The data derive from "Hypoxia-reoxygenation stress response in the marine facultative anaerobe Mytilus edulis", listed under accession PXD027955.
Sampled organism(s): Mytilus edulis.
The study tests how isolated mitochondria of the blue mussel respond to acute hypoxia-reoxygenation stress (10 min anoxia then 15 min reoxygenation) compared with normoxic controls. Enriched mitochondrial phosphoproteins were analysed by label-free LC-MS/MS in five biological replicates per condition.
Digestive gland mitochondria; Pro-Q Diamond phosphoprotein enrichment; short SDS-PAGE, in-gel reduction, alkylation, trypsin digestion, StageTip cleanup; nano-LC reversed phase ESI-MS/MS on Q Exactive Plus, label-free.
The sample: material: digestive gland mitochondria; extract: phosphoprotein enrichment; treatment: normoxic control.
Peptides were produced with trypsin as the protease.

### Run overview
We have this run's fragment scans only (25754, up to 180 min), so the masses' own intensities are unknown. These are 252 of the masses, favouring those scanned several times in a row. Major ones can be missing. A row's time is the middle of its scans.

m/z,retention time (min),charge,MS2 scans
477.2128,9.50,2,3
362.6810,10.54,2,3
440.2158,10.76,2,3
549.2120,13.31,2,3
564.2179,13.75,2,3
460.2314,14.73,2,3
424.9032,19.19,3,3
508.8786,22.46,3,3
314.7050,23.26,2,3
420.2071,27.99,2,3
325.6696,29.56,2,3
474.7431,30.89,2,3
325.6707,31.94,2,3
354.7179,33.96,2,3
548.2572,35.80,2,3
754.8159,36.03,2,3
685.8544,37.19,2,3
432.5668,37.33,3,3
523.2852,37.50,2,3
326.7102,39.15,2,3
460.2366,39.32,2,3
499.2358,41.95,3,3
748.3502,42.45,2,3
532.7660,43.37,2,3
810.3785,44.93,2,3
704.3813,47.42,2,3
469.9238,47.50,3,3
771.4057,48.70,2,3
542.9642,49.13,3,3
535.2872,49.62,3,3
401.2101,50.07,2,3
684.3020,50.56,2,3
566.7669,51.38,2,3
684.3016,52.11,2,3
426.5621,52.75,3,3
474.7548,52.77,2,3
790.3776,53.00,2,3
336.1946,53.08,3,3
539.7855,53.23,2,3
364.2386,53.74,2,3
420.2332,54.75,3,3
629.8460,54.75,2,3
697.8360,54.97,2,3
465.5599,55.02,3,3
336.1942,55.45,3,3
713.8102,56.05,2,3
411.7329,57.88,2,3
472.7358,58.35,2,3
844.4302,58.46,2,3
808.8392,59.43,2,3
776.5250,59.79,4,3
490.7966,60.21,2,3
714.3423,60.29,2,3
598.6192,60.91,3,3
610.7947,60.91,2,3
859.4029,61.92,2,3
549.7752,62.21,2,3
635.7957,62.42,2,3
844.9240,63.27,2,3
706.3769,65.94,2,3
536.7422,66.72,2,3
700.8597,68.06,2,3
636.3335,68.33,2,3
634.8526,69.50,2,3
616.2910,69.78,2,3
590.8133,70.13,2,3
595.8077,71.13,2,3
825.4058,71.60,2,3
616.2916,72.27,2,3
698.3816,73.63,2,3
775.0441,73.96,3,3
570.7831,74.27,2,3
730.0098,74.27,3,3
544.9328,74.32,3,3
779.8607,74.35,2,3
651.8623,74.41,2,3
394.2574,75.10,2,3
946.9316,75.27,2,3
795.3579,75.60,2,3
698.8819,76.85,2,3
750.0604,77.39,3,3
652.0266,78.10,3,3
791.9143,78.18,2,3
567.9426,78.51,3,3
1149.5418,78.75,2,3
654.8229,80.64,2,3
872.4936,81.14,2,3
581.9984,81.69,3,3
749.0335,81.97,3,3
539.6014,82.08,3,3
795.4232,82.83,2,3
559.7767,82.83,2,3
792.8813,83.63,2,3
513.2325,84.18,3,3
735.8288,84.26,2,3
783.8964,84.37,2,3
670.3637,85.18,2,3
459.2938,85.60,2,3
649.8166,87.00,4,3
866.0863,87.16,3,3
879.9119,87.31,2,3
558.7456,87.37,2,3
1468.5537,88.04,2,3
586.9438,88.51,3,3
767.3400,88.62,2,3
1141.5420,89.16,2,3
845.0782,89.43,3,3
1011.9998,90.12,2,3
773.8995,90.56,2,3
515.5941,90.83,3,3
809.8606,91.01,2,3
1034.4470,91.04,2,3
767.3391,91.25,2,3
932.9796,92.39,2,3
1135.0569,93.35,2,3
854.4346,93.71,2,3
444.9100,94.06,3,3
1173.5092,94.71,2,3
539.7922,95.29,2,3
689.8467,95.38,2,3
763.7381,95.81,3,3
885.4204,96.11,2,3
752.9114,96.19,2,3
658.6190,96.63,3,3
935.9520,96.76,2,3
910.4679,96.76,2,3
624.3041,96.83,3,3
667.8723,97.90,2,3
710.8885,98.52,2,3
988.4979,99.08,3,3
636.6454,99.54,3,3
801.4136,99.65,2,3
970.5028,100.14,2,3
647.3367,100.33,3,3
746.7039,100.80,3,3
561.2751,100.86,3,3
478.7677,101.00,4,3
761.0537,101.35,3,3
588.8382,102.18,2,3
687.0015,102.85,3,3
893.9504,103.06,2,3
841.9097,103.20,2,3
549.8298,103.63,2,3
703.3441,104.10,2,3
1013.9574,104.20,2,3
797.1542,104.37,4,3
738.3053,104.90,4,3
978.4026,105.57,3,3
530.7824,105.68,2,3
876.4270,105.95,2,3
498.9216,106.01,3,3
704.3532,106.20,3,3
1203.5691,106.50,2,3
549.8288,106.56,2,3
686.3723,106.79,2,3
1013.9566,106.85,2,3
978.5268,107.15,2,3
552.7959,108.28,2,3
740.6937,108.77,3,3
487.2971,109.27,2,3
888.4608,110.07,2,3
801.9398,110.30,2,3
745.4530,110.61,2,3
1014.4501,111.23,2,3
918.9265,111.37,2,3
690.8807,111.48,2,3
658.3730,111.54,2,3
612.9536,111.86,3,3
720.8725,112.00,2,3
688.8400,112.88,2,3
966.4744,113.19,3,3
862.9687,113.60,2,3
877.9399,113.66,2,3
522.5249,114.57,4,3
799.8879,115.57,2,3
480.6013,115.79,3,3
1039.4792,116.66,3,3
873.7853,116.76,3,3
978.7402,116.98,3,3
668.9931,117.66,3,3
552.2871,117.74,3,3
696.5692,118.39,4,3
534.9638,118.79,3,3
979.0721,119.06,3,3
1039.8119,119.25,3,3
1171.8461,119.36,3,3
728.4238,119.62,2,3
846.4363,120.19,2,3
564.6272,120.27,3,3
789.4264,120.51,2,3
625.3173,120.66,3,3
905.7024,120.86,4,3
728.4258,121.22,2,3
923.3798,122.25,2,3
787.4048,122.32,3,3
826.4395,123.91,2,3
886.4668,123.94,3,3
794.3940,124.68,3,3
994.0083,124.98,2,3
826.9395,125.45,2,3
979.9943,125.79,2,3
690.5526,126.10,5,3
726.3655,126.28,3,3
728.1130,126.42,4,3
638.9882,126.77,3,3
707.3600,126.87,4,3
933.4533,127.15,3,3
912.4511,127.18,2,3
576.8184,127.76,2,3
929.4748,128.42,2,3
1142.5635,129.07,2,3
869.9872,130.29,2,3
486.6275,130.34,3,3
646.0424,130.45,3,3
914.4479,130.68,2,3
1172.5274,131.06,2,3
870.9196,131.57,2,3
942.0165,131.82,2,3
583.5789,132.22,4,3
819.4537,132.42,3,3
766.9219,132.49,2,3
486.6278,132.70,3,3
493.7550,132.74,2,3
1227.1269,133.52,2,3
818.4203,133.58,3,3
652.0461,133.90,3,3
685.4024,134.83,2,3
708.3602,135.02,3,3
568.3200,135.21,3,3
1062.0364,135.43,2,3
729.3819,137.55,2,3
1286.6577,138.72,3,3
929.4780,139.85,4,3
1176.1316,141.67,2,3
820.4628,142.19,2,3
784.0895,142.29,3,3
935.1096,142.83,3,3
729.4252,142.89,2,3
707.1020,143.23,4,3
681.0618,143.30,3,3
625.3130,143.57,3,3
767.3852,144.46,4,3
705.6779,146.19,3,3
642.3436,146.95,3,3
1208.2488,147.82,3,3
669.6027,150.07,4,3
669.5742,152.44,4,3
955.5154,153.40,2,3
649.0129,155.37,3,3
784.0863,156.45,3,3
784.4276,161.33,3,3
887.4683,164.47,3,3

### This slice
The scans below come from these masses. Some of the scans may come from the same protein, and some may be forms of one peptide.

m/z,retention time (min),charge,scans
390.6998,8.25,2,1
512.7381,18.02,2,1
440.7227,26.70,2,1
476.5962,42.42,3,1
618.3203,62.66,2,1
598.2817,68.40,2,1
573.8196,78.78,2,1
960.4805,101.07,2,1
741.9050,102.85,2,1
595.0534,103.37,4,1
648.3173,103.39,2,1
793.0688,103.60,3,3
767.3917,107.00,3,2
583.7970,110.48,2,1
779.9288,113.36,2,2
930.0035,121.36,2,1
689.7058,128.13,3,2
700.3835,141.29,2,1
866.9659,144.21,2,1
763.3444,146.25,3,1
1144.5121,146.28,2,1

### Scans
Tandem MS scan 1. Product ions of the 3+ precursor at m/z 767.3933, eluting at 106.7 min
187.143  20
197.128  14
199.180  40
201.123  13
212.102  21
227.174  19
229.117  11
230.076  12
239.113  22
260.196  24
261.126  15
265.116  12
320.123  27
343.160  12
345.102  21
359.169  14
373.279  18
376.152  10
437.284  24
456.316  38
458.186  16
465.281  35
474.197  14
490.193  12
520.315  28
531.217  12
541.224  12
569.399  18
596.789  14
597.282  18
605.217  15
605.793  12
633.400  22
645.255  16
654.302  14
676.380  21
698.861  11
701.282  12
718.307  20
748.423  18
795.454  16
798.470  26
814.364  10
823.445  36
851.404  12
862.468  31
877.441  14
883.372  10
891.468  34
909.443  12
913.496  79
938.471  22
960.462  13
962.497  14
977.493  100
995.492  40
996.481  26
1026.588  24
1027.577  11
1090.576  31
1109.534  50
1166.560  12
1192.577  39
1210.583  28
Assigned peaks: no ion series assigned
Assignment: unidentified

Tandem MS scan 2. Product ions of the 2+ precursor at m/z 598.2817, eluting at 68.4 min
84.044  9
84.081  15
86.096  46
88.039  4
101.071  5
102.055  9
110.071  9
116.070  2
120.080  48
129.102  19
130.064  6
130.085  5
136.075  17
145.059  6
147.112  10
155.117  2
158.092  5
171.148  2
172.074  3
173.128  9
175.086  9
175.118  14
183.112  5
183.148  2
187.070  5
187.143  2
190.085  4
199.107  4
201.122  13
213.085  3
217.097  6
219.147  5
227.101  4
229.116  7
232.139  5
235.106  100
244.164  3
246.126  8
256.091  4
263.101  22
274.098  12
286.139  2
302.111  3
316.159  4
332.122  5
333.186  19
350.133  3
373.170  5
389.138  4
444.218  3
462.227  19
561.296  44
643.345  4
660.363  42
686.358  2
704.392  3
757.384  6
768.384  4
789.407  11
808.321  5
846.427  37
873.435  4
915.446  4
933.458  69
Assigned peaks:
y1 +R 175.118
y2 +G 232.139
y3 +T 333.186
y4 +E 462.227
y5 +V 561.296
y6 +V 660.363
y7 +E 789.407
y8 +G 846.427
y9 +S 933.458
b2 +DF 263.101
b3 +S 350.133
y1-NH3 158.092
y3-NH3 316.159
y4-H2O 444.218
y9-H2O 915.446
b3-H2O 332.122
a1 88.039
a2 235.106
SG internal 145.059
GE internal 187.070
EV-CO internal 201.122
EV internal 229.116
GEV internal 286.139
SGEV internal 373.170
E-H2O immonium 84.044
E immonium 102.055
F immonium 120.080
Assignment: DFSGEVVETGR (99%)
Protein: NAD(P)H oxidoreductase RTN4IP1, mitochondrial (MEDL_58556, A0A8S3UJP3)

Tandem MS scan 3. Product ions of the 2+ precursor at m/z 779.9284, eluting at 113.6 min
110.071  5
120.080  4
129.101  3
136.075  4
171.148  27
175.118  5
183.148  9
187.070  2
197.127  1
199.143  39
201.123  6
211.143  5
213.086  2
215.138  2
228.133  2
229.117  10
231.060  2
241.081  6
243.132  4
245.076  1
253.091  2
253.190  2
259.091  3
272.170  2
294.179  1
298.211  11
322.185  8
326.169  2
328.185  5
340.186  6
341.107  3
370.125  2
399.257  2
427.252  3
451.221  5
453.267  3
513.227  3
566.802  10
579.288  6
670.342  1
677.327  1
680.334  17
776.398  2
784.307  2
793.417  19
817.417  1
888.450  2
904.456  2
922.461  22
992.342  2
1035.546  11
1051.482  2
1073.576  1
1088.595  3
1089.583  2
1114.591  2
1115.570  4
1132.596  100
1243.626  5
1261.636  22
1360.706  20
Assigned peaks:
y1 +R 175.118
y2 +F 322.185
y4 +QE 579.288
y5 +T 680.334
y6 +L 793.417
y7 +E 922.461
y8 +L 1035.546
y9 +P 1132.596
y9 2+ 566.802
y10 +E 1261.636
y11 +V 1360.706
b2 +VV 199.143
b3 +V 298.211
b4 +E 427.252
y6-NH3 776.398
y7-H2O 904.456
y9-H2O 1114.591
y9-NH3 1115.570
y10-H2O 1243.626
a2 171.148
a4 399.257
PL-CO internal 183.148
LT-H2O internal 197.127
VE-CO internal 201.123
PL internal 211.143
LT internal 215.138
VE internal 229.117
LE internal 243.132
VEP internal 326.169
VVE internal 328.185
EPL internal 340.186
PLEL internal 453.267
F immonium 120.080
Assignment: VVVEPLELTQEFR (99%)
Protein: NADH dehydrogenase [ubiquinone] iron-sulfur protein 3, mitochondrial (MEDL_313, A0A8S3PMQ7)

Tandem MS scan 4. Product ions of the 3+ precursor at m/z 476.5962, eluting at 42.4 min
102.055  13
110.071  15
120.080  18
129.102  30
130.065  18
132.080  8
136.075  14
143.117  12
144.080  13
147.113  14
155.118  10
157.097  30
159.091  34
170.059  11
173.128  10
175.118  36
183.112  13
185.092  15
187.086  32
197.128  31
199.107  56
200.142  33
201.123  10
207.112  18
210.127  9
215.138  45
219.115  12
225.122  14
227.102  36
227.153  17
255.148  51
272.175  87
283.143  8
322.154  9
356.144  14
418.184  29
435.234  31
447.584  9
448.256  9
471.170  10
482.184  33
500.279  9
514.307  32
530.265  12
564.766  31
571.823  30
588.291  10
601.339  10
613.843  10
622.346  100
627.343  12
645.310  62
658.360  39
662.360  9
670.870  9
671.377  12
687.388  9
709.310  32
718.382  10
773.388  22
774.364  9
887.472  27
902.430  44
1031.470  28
Assigned peaks:
y1 +R 175.118
y3 +PY 435.234
y5 +NL 662.360
y7 +PQ 887.472
y9 2+ +VR 571.823
y10 2+ +T 622.346
y11 2+ +P 670.870
y11 3+ 447.584
b2 +SP 185.092
y6-NH3 773.388
a2 157.097
Y immonium 136.075
y11 2+ 13C 671.377
Assignment: SPTVRPQNLPYR (99%)
Protein: NADH dehydrogenase [ubiquinone] iron-sulfur protein 3, mitochondrial (MEDL_313, A0A8S3PMQ7)

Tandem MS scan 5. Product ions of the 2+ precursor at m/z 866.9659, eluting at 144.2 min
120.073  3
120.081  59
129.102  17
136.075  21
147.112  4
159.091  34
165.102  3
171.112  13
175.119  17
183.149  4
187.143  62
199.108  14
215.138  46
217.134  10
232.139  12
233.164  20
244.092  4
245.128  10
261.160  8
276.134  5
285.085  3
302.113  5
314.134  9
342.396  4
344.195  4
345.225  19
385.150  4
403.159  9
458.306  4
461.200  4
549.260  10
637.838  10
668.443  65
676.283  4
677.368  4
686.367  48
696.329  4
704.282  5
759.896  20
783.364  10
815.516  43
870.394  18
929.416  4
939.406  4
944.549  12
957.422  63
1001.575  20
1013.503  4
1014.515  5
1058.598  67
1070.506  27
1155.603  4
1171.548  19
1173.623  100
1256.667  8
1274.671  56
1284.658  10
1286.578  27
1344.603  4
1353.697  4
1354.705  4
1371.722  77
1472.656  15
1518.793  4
Assigned peaks:
y1 +R 175.119
y2 +G 232.139
y3 +L 345.225
y4 +I 458.306
y6 +PL 668.443
y7 +F 815.516
y8 +E 944.549
y9 +G 1001.575
y10 +G 1058.598
y11 +N[+0.9840] 1173.623
y12 +T 1274.671
y12 2+ 637.838
y13 +P 1371.722
y13 2+ 686.367
y14 +F 1518.793
y14 2+ 759.896
b2 +TI 215.138
y11-H2O 1155.603
y12-H2O 1256.667
y13-H2O 1353.697
y13-NH3 1354.705
y13-H2O 2+ 677.368
b3-H2O 344.195
a2 187.143
LG internal 171.112
PT internal 199.108
FP-CO internal 217.134
IF-CO internal 233.164
GGE internal 244.092
FP internal 245.128
IF internal 261.160
PTN[+0.9840] internal 314.134
FPTN[+0.9840] internal 461.200
F immonium 120.081
Assignment: TIFPTN[+0.9840]GGEFPLILGR (99%)
Protein: NAD(P)H oxidoreductase RTN4IP1, mitochondrial (MEDL_58556, A0A8S3UJP3)

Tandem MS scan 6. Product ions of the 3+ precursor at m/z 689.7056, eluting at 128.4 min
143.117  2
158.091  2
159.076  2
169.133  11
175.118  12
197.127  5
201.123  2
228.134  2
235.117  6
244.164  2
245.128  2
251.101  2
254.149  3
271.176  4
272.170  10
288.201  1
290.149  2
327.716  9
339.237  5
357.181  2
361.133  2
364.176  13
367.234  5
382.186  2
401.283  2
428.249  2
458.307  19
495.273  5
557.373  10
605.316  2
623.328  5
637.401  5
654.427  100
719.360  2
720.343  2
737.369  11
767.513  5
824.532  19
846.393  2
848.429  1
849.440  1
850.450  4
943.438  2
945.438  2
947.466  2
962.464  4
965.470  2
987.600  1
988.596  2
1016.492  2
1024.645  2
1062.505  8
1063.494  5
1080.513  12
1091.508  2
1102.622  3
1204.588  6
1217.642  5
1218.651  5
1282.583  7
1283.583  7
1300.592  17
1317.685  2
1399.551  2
Assigned peaks:
y1 +R 175.118
y2 +L 288.201
y3 +L 401.283
y4 +G 458.307
y5 +V 557.373
y6 +P 654.427
y6 2+ 327.716
y7 +I 767.513
y8 +G 824.532
y9 +Y 987.600
y10 +D 1102.622
y11 +D 1217.642
b2 +HP 235.117
b3 +F 382.186
b4 +L 495.273
b5 +Q 623.328
b6 +N 737.369
b7 +I 850.450
b8 +D 965.470
b9 +D 1080.513
b11 +YG 1300.592
y1-NH3 158.091
y2-NH3 271.176
y6-NH3 637.401
b3-H2O 364.176
b5-H2O 605.316
b6-H2O 719.360
b6-NH3 720.343
b8-H2O 947.466
b9-H2O 1062.505
b11-H2O 1282.583
PV-CO internal 169.133
PV internal 197.127
NI internal 228.134
PF internal 245.128
PVG internal 254.149
GIPV internal 367.234
y11 13C 1218.651
b11-H2O 13C 1283.583
Assignment: HPFLQNIDDYGIPVGLLR (99%)
Protein: NAD(P)H oxidoreductase RTN4IP1, mitochondrial (MEDL_58556, A0A8S3UJP3)

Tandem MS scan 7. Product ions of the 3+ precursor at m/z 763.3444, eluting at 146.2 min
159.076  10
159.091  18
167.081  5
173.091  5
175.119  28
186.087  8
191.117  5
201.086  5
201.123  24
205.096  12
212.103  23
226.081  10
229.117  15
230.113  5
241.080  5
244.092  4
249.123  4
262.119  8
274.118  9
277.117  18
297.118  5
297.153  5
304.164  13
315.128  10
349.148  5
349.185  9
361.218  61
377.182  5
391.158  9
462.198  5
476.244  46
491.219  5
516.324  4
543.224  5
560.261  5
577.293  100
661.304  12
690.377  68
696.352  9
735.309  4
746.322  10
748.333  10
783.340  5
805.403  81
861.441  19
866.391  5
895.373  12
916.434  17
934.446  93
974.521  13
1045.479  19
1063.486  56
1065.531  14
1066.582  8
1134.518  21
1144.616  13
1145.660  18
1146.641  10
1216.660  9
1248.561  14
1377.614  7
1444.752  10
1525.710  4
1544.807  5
Assigned peaks:
y1 +R 175.119
y3 +SV 361.218
y4 +D 476.244
y5 +T 577.293
y6 +L 690.377
y7 +D 805.403
y8 +E 934.446
y9 +E 1063.486
y10 +A 1134.518
y11 +N 1248.561
y12 +E 1377.614
b2 +AS 159.076
b3 +A 230.113
b4 +F 377.182
b5 +N 491.219
y5-NH3 560.261
y8-H2O 916.434
y9-H2O 1045.479
b3-H2O 212.103
b7-H2O 746.322
a4 349.185
AE-CO internal 173.091
NA internal 186.087
AE internal 201.086
DL-CO internal 201.123
EN-H2O internal 226.081
DL internal 229.117
EN internal 244.092
FE-CO internal 249.123
FN internal 262.119
SW internal 274.118
FE internal 277.117
ENA-H2O internal 297.118
ENA internal 315.128
FNS internal 349.148
FEN internal 391.158
FENA internal 462.198
W immonium 159.091
Assignment: ASAFNSWFENAEEDLTDSVR (99%)
Protein: SPTA (MEDL_68699, A0A8S3VPR9)

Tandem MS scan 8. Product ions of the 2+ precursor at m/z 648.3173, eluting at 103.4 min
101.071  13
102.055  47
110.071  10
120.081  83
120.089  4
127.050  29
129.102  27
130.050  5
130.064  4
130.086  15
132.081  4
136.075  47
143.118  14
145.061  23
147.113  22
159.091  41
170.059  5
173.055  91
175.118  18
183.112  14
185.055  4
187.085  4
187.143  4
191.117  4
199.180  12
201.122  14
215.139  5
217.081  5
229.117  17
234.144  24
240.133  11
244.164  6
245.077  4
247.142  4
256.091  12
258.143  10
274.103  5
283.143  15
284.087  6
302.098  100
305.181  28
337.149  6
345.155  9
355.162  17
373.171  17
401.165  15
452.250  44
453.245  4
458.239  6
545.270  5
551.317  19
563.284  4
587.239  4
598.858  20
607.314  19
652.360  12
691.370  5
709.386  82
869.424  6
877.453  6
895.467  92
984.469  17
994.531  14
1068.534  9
Assigned peaks:
y1 +K 147.113
y2 +S 234.144
y3 +A 305.181
y4 +F 452.250
y5 +V 551.317
y6 +T 652.360
y7 +G 709.386
y8 +W 895.467
y9 +V 994.531
b2 +GD 173.055
b3 +E 302.098
b4 +V 401.165
b5 +W 587.239
y1-H2O 129.102
y1-NH3 130.086
y7-H2O 691.370
y8-H2O 877.453
b3-H2O 284.087
a2 145.061
a3 274.103
a4 373.171
TV-H2O internal 183.112
TV internal 201.122
DE-CO internal 217.081
EV internal 229.117
GTV-H2O internal 240.133
DE internal 245.077
VF internal 247.142
GTV internal 258.143
WGT internal 345.155
E immonium 102.055
F immonium 120.081
W immonium 159.091
Assignment: GDEVWGTVFASK (99%)
Protein: NAD(P)H oxidoreductase RTN4IP1, mitochondrial (MEDL_58556, A0A8S3UJP3)

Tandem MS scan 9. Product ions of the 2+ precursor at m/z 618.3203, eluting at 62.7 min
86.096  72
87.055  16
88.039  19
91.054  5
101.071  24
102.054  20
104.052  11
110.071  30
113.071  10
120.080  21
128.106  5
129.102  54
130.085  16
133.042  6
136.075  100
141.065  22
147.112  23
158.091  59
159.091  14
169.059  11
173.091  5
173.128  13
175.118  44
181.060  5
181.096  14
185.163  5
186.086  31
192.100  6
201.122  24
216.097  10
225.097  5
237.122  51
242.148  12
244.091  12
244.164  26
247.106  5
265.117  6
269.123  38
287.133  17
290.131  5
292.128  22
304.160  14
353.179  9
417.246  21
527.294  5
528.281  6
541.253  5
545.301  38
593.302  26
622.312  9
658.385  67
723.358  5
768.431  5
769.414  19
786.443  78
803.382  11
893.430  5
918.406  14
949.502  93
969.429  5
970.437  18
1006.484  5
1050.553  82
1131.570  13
Assigned peaks:
y1 +R 175.118
y2 +E 304.160
y3 +L 417.246
y4 +Q 545.301
y5 +I 658.385
y6 +Q 786.443
y7 +Y 949.502
y8 +T 1050.553
b2 +NA 186.086
b3 +T 287.133
y4-H2O 527.294
y6-H2O 768.431
y6-NH3 769.414
b2-NH3 169.059
b3-H2O 269.123
a1 87.055
a2 158.091
AT internal 173.091
TY-CO internal 237.122
QI internal 242.148
TY-H2O internal 247.106
TY internal 265.117
YQ internal 292.128
L/I immonium 86.096
Q immonium 101.071
E immonium 102.054
Y immonium 136.075
Assignment: NATYQIQLER (99%)
Protein: Phosphoinositide phospholipase C (MEDL_50967, A0A8S3U4V6)

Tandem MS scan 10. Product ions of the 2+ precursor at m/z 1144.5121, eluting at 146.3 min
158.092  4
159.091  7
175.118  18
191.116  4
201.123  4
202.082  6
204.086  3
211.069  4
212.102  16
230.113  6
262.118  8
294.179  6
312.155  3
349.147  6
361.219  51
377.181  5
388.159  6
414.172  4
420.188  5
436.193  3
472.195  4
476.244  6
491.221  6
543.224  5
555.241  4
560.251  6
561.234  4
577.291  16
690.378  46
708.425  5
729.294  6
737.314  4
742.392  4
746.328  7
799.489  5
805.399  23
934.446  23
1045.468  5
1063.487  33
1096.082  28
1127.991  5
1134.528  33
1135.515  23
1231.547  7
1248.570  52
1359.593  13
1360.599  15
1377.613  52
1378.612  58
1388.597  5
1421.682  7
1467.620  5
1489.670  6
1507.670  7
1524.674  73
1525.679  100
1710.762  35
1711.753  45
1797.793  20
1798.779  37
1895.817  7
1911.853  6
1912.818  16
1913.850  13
The same neutral mass as scan 7, at another charge and at about the same time. The peaks in common include scan 7's y5, y6, y7, y8, y9, y10, y11 and y12.
Assigned peaks:
y1 +R 175.118
y3 +SV 361.219
y4 +D 476.244
y5 +T 577.291
y6 +L 690.378
y7 +D 805.399
y8 +E 934.446
y9 +E 1063.487
y10 +A 1134.528
y11 +N 1248.570
y12 +E 1377.613
y13 +F 1524.674
y14 +W 1710.762
y15 +S 1797.793
y16 +N 1911.853
b3 +ASA 230.113
b4 +F 377.181
b5 +N 491.221
y1-NH3 158.092
y9-H2O 1045.468
y11-NH3 1231.547
y12-H2O 1359.593
y12-NH3 1360.599
y13-NH3 1507.670
b3-H2O 212.102
b6-H2O 560.251
b6-NH3 561.234
b7-H2O 746.328
precursor-H2O 2+ 1135.515
NS internal 202.082
FN internal 262.118
FNS internal 349.147
NSW internal 388.159
SAFN internal 420.188
W immonium 159.091
y12 13C 1378.612
y13 13C 1525.679
y14 13C 1711.753
Assignment: ASAFNSWFENAEEDLTDSVR (99%)
Protein: SPTA (MEDL_68699, A0A8S3VPR9)

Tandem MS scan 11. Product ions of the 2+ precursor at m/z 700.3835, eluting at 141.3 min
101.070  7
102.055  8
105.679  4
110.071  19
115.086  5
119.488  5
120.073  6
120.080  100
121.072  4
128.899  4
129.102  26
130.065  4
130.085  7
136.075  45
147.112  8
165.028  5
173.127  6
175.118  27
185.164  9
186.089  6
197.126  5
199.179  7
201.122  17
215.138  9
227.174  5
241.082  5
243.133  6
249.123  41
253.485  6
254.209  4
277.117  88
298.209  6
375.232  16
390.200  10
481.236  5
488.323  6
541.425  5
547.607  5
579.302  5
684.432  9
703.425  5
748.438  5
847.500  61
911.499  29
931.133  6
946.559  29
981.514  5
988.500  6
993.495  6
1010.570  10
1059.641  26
Assigned peaks:
y1 +R 175.118
y3 +SL 375.232
y4 +L 488.323
y6 +M[+15.9949]L 748.438
y7 +Y 911.499
y8 +V 1010.570
b2 +FE 277.117
b3 +I 390.200
y7-CH4SO 847.500
a2 249.123
LS-CO internal 173.127
LL-CO internal 199.179
LS internal 201.122
EI-CO internal 215.138
LL internal 227.174
EI internal 243.133
E immonium 102.055
F immonium 120.080
Y immonium 136.075
Assignment: FEIVYM[+15.9949]LLSLR (99%)
Protein: NADH dehydrogenase [ubiquinone] iron-sulfur protein 3, mitochondrial (MEDL_313, A0A8S3PMQ7)

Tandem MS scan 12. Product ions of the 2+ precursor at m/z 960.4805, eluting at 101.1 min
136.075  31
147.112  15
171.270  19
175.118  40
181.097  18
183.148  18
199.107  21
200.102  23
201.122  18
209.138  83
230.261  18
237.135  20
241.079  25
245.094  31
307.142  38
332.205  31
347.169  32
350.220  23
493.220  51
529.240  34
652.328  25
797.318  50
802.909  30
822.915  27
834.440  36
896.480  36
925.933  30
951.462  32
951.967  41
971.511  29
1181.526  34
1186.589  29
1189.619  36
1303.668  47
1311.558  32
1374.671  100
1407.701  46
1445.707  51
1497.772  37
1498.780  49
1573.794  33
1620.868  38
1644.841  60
Assigned peaks:
y1 +R 175.118
y7 834.440
y8 +H 971.511
y10 +AF 1189.619
y11 +N 1303.668
y11 2+ 652.328
y12 +A 1374.671
y13 +A 1445.707
y14 +Q 1573.794
y15 +A 1644.841
b3 +QFA 347.169
b15 2+ 822.915
b5-NH3 529.240
precursor-H2O 2+ 951.462
precursor-NH3 2+ 951.967
AQ internal 200.102
Assignment: QFAQAANAFHSWLTATR (99%)
Protein: SPTA (MEDL_68699, A0A8S3VPR9)

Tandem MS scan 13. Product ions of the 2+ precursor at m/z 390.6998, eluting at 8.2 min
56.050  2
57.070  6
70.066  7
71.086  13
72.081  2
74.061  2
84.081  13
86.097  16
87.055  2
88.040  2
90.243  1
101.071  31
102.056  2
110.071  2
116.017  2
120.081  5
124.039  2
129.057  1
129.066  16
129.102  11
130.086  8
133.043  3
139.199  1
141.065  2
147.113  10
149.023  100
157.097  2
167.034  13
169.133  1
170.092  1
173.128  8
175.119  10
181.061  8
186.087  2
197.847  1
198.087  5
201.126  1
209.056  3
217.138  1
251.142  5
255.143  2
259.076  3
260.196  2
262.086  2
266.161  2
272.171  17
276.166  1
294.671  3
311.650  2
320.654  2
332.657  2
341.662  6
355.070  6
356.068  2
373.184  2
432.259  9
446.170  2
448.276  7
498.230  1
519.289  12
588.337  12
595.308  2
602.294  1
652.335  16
Assigned peaks:
y1 +K 147.113
y2 +L 260.196
y4 +ST 448.276
y5 +M[+15.9949] 595.308
y6 +G 652.335
b2 +GA 129.066
b3 +G 186.087
y1-H2O 129.102
y1-NH3 130.086
y6-CH4SO 588.337
a2 101.071
T immonium 74.061
K-NH3 immonium 84.081
L/I immonium 86.097
Assignment: GAGM[+15.9949]STLK (99%)
Protein: Zinc transporter ZIP11 (MEDL_30421, A0A8S3S4H8)

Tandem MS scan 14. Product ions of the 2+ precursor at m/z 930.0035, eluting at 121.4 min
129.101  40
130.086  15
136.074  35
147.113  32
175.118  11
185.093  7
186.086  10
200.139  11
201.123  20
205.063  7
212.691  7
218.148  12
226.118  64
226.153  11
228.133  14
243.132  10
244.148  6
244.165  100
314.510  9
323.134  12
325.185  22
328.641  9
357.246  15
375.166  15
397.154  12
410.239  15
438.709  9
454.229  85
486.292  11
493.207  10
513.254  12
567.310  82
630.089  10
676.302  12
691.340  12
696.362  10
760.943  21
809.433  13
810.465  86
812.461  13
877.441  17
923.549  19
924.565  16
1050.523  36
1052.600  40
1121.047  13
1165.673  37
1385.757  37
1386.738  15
Assigned peaks:
y1 +K 147.113
y2 +P 244.165
y3 +I 357.246
y4 +E 486.292
y7 +PQV 810.465
y8 +L 923.549
y10 +LE 1165.673
y12 +GY 1385.757
y1-NH3 130.086
y2-H2O 226.153
b5-CH4SO 410.239
b7-H2O 676.302
a2 129.101
QV-CO internal 200.139
GM[+15.9949] internal 205.063
PQ internal 226.118
QV internal 228.133
LE internal 243.132
PQV internal 325.185
GLGM[+15.9949] internal 375.166
PQVE internal 454.229
PQVEI internal 567.310
Y immonium 136.074
Assignment: VGLGM[+15.9949]GYLELPQVEIPK (99%)
Protein: Protein flightless-1 homolog,Protein flightless-1 (MEDL_56595, A0A8S3ULR6)

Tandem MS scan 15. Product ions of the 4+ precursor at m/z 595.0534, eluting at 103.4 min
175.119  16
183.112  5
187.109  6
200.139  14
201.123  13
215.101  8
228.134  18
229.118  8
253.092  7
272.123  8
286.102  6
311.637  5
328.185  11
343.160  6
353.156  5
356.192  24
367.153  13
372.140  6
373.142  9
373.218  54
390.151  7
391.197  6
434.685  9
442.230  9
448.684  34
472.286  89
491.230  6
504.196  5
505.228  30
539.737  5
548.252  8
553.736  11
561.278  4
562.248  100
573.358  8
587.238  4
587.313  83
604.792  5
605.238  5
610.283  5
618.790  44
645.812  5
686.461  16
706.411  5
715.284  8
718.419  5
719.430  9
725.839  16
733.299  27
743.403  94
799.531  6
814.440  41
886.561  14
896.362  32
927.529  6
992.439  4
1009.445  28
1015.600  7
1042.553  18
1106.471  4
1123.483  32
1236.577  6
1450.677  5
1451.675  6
Assigned peaks:
y1 +R 175.119
y3 +PT 373.218
y4 +V 472.286
y5 +D 587.313
y7 +GV 743.403
y8 +A 814.440
y9 +I 927.529
y10 +D 1042.553
b2 +DH 253.092
b3 +H 390.151
b4 +N 504.196
b5 +T 605.238
b6 +Q 733.299
b6 2+ 367.153
b7 +Y 896.362
b7 2+ 448.684
b8 +L 1009.445
b8 2+ 505.228
b9 +N 1123.483
b9 2+ 562.248
b10 +I 1236.577
b10 2+ 618.790
b12 +VD 1450.677
b12 2+ 725.839
y3-NH3 356.192
y4-NH3 2+ 228.134
b3-H2O 372.140
b6-H2O 715.284
b9-NH3 1106.471
b9-NH3 2+ 553.736
VD-CO internal 187.109
DI-CO internal 201.123
VD internal 215.101
DI internal 229.118
GVD internal 272.123
IVD internal 328.185
AGVD internal 343.160
HNT internal 353.156
YLN internal 391.197
NIVD internal 442.230
b12 13C 1451.675
Assignment: DHHNTQYLNIVDIAGVDVPTR (99%)
Protein: NADH dehydrogenase [ubiquinone] iron-sulfur protein 3, mitochondrial (MEDL_313, A0A8S3PMQ7)

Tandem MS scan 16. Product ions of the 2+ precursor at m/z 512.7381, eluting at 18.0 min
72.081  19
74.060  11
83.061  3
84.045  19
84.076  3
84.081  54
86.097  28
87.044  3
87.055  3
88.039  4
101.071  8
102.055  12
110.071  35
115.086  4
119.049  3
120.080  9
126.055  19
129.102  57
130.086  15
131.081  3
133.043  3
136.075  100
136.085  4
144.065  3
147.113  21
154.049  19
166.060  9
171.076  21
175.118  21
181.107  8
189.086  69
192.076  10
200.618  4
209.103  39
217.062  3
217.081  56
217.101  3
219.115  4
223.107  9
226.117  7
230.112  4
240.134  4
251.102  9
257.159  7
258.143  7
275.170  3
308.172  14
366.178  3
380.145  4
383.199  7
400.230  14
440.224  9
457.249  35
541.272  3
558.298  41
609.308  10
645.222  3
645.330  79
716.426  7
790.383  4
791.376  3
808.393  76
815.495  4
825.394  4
Assigned peaks:
y1 +R 175.118
y3 +PQ 400.230
y4 +G 457.249
y5 +T 558.298
y6 +S 645.330
y7 +Y 808.393
b2 +SE 217.081
b3 +Y 380.145
y3-NH3 383.199
y4-NH3 440.224
y5-NH3 541.272
y7-H2O 790.383
a2 189.086
YS-CO internal 223.107
PQ internal 226.117
YS internal 251.102
T immonium 74.060
E-H2O immonium 84.045
Q immonium 101.071
E immonium 102.055
Y immonium 136.075
Assignment: SEYSTGPQR (99%)
Protein: Zinc transporter ZIP11 (MEDL_30421, A0A8S3S4H8)

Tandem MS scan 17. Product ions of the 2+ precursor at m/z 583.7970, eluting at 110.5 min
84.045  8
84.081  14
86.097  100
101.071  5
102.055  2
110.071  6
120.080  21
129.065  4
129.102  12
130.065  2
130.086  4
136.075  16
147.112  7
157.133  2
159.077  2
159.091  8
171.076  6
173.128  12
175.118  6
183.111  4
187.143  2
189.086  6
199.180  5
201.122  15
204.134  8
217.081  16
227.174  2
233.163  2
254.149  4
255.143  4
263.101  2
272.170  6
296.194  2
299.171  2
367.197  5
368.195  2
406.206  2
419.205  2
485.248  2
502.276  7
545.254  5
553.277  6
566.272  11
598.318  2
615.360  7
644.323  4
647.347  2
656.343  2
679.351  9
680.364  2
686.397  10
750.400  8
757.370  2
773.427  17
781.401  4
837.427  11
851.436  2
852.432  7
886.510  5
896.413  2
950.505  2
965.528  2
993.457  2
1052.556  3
Assigned peaks:
y1 +R 175.118
y2 +P 272.170
y3 +M[+15.9949] 419.205
y4 +F 566.272
y5 +L 679.351
y6 +A 750.400
y7 +S 837.427
y8 +L 950.505
b2 +TD 217.081
y2-NH3 255.143
y4-CH4SO 502.276
y5-CH4SO 615.360
y6-CH4SO 686.397
y7-CH4SO 773.427
y8-CH4SO 886.510
a2 189.086
SA internal 159.077
LS-CO internal 173.128
LS-H2O internal 183.111
LS internal 201.122
L/I immonium 86.097
F immonium 120.080
Assignment: TDLSALFM[+15.9949]PR (99%)
Protein: Protein flightless-1 homolog,Protein flightless-1 (MEDL_56595, A0A8S3ULR6)

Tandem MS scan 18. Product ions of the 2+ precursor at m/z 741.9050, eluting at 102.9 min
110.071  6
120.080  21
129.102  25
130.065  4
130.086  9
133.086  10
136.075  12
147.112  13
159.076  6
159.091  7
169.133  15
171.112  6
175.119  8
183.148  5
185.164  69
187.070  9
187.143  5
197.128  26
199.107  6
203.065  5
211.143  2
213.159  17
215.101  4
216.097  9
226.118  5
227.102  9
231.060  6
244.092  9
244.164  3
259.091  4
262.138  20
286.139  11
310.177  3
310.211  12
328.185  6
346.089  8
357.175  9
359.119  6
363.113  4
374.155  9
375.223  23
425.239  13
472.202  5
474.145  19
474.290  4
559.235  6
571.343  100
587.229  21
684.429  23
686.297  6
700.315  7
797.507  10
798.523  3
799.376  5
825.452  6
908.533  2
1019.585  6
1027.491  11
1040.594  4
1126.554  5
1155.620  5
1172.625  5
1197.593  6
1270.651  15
Assigned peaks:
y1 +K 147.112
y2 +D 262.138
y3 +I 375.223
y4 +V 474.290
y5 +P 571.343
y6 +I 684.429
y7 +I 797.507
y9 +DQ 1040.594
y10 +D 1155.620
y11 +D 1270.651
b2 +LV 213.159
b3 +D 328.185
b6 +DDQ 686.297
b7 +I 799.376
y1-H2O 129.102
y1-NH3 130.086
y8-NH3 908.533
b3-H2O 310.177
a2 185.164
PV-CO internal 169.133
IP-CO internal 183.148
PV internal 197.128
DD-CO internal 203.065
IP internal 211.143
VD internal 215.101
DQ-CO internal 216.097
DD internal 231.060
DQ internal 244.092
IPV internal 310.211
DDD internal 346.089
DQI internal 357.175
DDQ internal 359.119
PVID internal 425.239
DDQI internal 472.202
DDDQ internal 474.145
Assignment: LVDDDQIIPVIDK (99%)
Protein: NAD(P)H oxidoreductase RTN4IP1, mitochondrial (MEDL_58556, A0A8S3UJP3)

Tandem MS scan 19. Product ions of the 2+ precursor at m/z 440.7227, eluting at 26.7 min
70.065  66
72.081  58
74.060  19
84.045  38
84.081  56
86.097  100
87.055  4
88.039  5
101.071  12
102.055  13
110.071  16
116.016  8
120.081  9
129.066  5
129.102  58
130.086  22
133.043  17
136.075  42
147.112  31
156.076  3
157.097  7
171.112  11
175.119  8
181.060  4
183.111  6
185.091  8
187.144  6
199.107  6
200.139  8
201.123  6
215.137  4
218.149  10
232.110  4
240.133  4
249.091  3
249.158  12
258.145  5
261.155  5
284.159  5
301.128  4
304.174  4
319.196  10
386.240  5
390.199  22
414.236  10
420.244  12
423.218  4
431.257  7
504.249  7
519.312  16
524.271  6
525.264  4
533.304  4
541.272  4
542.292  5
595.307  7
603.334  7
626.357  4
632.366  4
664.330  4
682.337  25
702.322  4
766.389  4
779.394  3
Assigned peaks:
y1 +K 147.112
y3 +FE 423.218
y4 +T 524.271
y5 +A 595.307
y6 +S 682.337
y7 +P 779.394
y7 2+ 390.199
b2 +TP 199.107
y1-H2O 129.102
y1-NH3 130.086
y6-H2O 664.330
a1 74.060
a2 171.112
a3 258.145
P immonium 70.065
E-H2O immonium 84.045
K-NH3 immonium 84.081
E immonium 102.055
F immonium 120.081
Assignment: TPSATFEK (99%)
Protein: Zinc transporter ZIP11 (MEDL_30421, A0A8S3S4H8)

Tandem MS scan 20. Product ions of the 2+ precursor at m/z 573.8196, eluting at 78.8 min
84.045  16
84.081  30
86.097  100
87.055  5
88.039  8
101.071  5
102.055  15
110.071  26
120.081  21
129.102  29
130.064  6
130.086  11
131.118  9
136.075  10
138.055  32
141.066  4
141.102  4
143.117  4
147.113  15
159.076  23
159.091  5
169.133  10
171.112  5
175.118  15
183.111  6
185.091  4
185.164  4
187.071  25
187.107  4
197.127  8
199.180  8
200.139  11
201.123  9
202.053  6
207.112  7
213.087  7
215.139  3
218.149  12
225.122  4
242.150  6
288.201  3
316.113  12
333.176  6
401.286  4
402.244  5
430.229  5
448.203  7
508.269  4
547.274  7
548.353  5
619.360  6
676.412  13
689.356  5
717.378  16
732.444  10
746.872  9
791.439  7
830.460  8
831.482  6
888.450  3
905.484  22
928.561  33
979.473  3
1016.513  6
Assigned peaks:
y1 +R 175.118
y2 +L 288.201
y3 +L 401.286
y4 +F 548.353
y6 +GA 676.412
y7 +D 791.439
y8 +N 905.484
b2 +IQ 242.150
y8-NH3 888.450
y9-NH3 1016.513
y9-H2O 2+ 508.269
b2-NH3 225.122
Q-NH3 immonium 84.045
L/I immonium 86.097
N immonium 87.055
D immonium 88.039
Q immonium 101.071
F immonium 120.081
Assignment: IQNDGAFLLR (99%)
Protein: Phosphoinositide phospholipase C (MEDL_50967, A0A8S3U4V6)

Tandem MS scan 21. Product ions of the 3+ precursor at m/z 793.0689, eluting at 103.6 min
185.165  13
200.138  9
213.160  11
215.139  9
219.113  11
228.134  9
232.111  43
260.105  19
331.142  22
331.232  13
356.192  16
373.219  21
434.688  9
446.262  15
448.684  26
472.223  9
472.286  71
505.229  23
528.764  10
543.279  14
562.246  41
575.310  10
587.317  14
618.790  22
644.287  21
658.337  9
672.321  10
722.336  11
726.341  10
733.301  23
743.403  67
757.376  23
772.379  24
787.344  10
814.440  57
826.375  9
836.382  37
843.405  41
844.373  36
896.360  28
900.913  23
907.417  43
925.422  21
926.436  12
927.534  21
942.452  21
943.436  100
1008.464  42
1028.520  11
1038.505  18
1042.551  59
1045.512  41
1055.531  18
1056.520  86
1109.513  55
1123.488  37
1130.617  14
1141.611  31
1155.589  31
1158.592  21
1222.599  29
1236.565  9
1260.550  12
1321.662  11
Same neutral mass as scan 15, in a different charge state and at about the same time. Shared peaks include that scan's b10 2+, y3, y4, y5, y7, y8, y9 and y10.
Assigned peaks:
y3 +PTR 373.219
y4 +V 472.286
y5 +D 587.317
y7 +GV 743.403
y8 +A 814.440
y9 +I 927.534
y10 +D 1042.551
y11 +V 1141.611
b6 733.301
b7 +Y 896.360
b7 2+ 448.684
b8 2+ +L 505.229
b9 +N 1123.488
b9 2+ 562.246
b10 +I 1236.565
b10 2+ 618.790
y3-NH3 356.192
y4-NH3 2+ 228.134
Assignment: DHHNTQYLNIVDIAGVDVPTR (99%)
Protein: NADH dehydrogenase [ubiquinone] iron-sulfur protein 3, mitochondrial (MEDL_313, A0A8S3PMQ7)

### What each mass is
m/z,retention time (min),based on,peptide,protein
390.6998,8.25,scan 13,GAGM[+15.9949]STLK,Zinc transporter ZIP11 (A0A8S3S4H8)
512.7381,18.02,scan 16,SEYSTGPQR,Zinc transporter ZIP11 (A0A8S3S4H8)
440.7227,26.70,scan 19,TPSATFEK,Zinc transporter ZIP11 (A0A8S3S4H8)
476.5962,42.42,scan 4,SPTVRPQNLPYR,"NADH dehydrogenase [ubiquinone] iron-sulfur protein 3, mitochondrial (A0A8S3PMQ7)"
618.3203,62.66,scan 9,NATYQIQLER,Phosphoinositide phospholipase C (A0A8S3U4V6)
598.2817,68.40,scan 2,DFSGEVVETGR,"NAD(P)H oxidoreductase RTN4IP1, mitochondrial (A0A8S3UJP3)"
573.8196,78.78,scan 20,IQNDGAFLLR,Phosphoinositide phospholipase C (A0A8S3U4V6)
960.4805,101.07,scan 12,QFAQAANAFHSWLTATR,SPTA (A0A8S3VPR9)
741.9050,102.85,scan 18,LVDDDQIIPVIDK,"NAD(P)H oxidoreductase RTN4IP1, mitochondrial (A0A8S3UJP3)"
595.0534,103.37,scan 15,DHHNTQYLNIVDIAGVDVPTR,"NADH dehydrogenase [ubiquinone] iron-sulfur protein 3, mitochondrial (A0A8S3PMQ7)"
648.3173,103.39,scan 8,GDEVWGTVFASK,"NAD(P)H oxidoreductase RTN4IP1, mitochondrial (A0A8S3UJP3)"
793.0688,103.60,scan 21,DHHNTQYLNIVDIAGVDVPTR,"NADH dehydrogenase [ubiquinone] iron-sulfur protein 3, mitochondrial (A0A8S3PMQ7)"
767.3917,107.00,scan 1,unknown,-
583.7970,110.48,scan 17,TDLSALFM[+15.9949]PR,"Protein flightless-1 homolog,Protein flightless-1 (A0A8S3ULR6)"
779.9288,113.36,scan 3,VVVEPLELTQEFR,"NADH dehydrogenase [ubiquinone] iron-sulfur protein 3, mitochondrial (A0A8S3PMQ7)"
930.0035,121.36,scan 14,VGLGM[+15.9949]GYLELPQVEIPK,"Protein flightless-1 homolog,Protein flightless-1 (A0A8S3ULR6)"
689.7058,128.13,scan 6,HPFLQNIDDYGIPVGLLR,"NAD(P)H oxidoreductase RTN4IP1, mitochondrial (A0A8S3UJP3)"
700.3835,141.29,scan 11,FEIVYM[+15.9949]LLSLR,"NADH dehydrogenase [ubiquinone] iron-sulfur protein 3, mitochondrial (A0A8S3PMQ7)"
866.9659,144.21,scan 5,TIFPTN[+0.9840]GGEFPLILGR,"NAD(P)H oxidoreductase RTN4IP1, mitochondrial (A0A8S3UJP3)"
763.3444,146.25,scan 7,ASAFNSWFENAEEDLTDSVR,SPTA (A0A8S3VPR9)
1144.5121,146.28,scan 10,ASAFNSWFENAEEDLTDSVR,SPTA (A0A8S3VPR9)

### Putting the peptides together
- Scans 2, 5, 6, 8 and 18: 5 peptides of NAD(P)H oxidoreductase RTN4IP1, mitochondrial (MEDL_58556, A0A8S3UJP3). These scans cover residues 122-148, 156-167, 320-337 and 374-386 of its 417 residues.
- Scans 3, 4, 11, 15 and 21: 4 peptides of NADH dehydrogenase [ubiquinone] iron-sulfur protein 3, mitochondrial (MEDL_313, A0A8S3PMQ7). These scans cover residues 45-56, 103-123, 127-137 and 220-232 of its 265 residues.
- Scans 7, 10 and 12: 2 peptides of SPTA (MEDL_68699, A0A8S3VPR9). These scans cover residues 164-183 and 258-274 of its 515 residues.
- Scans 9 and 20: 2 peptides of Phosphoinositide phospholipase C (MEDL_50967, A0A8S3U4V6). These scans cover residues 137-146 and 652-661 of its 982 residues.
- Scans 13, 16 and 19: 3 peptides of Zinc transporter ZIP11 (MEDL_30421, A0A8S3S4H8). These scans cover residues 144-152, 213-220 and 245-252 of its 330 residues.
- Scans 14 and 17: 2 peptides of Protein flightless-1 homolog,Protein flightless-1 (MEDL_56595, A0A8S3ULR6). These scans cover residues 1399-1415 and 1524-1533 of its 1738 residues.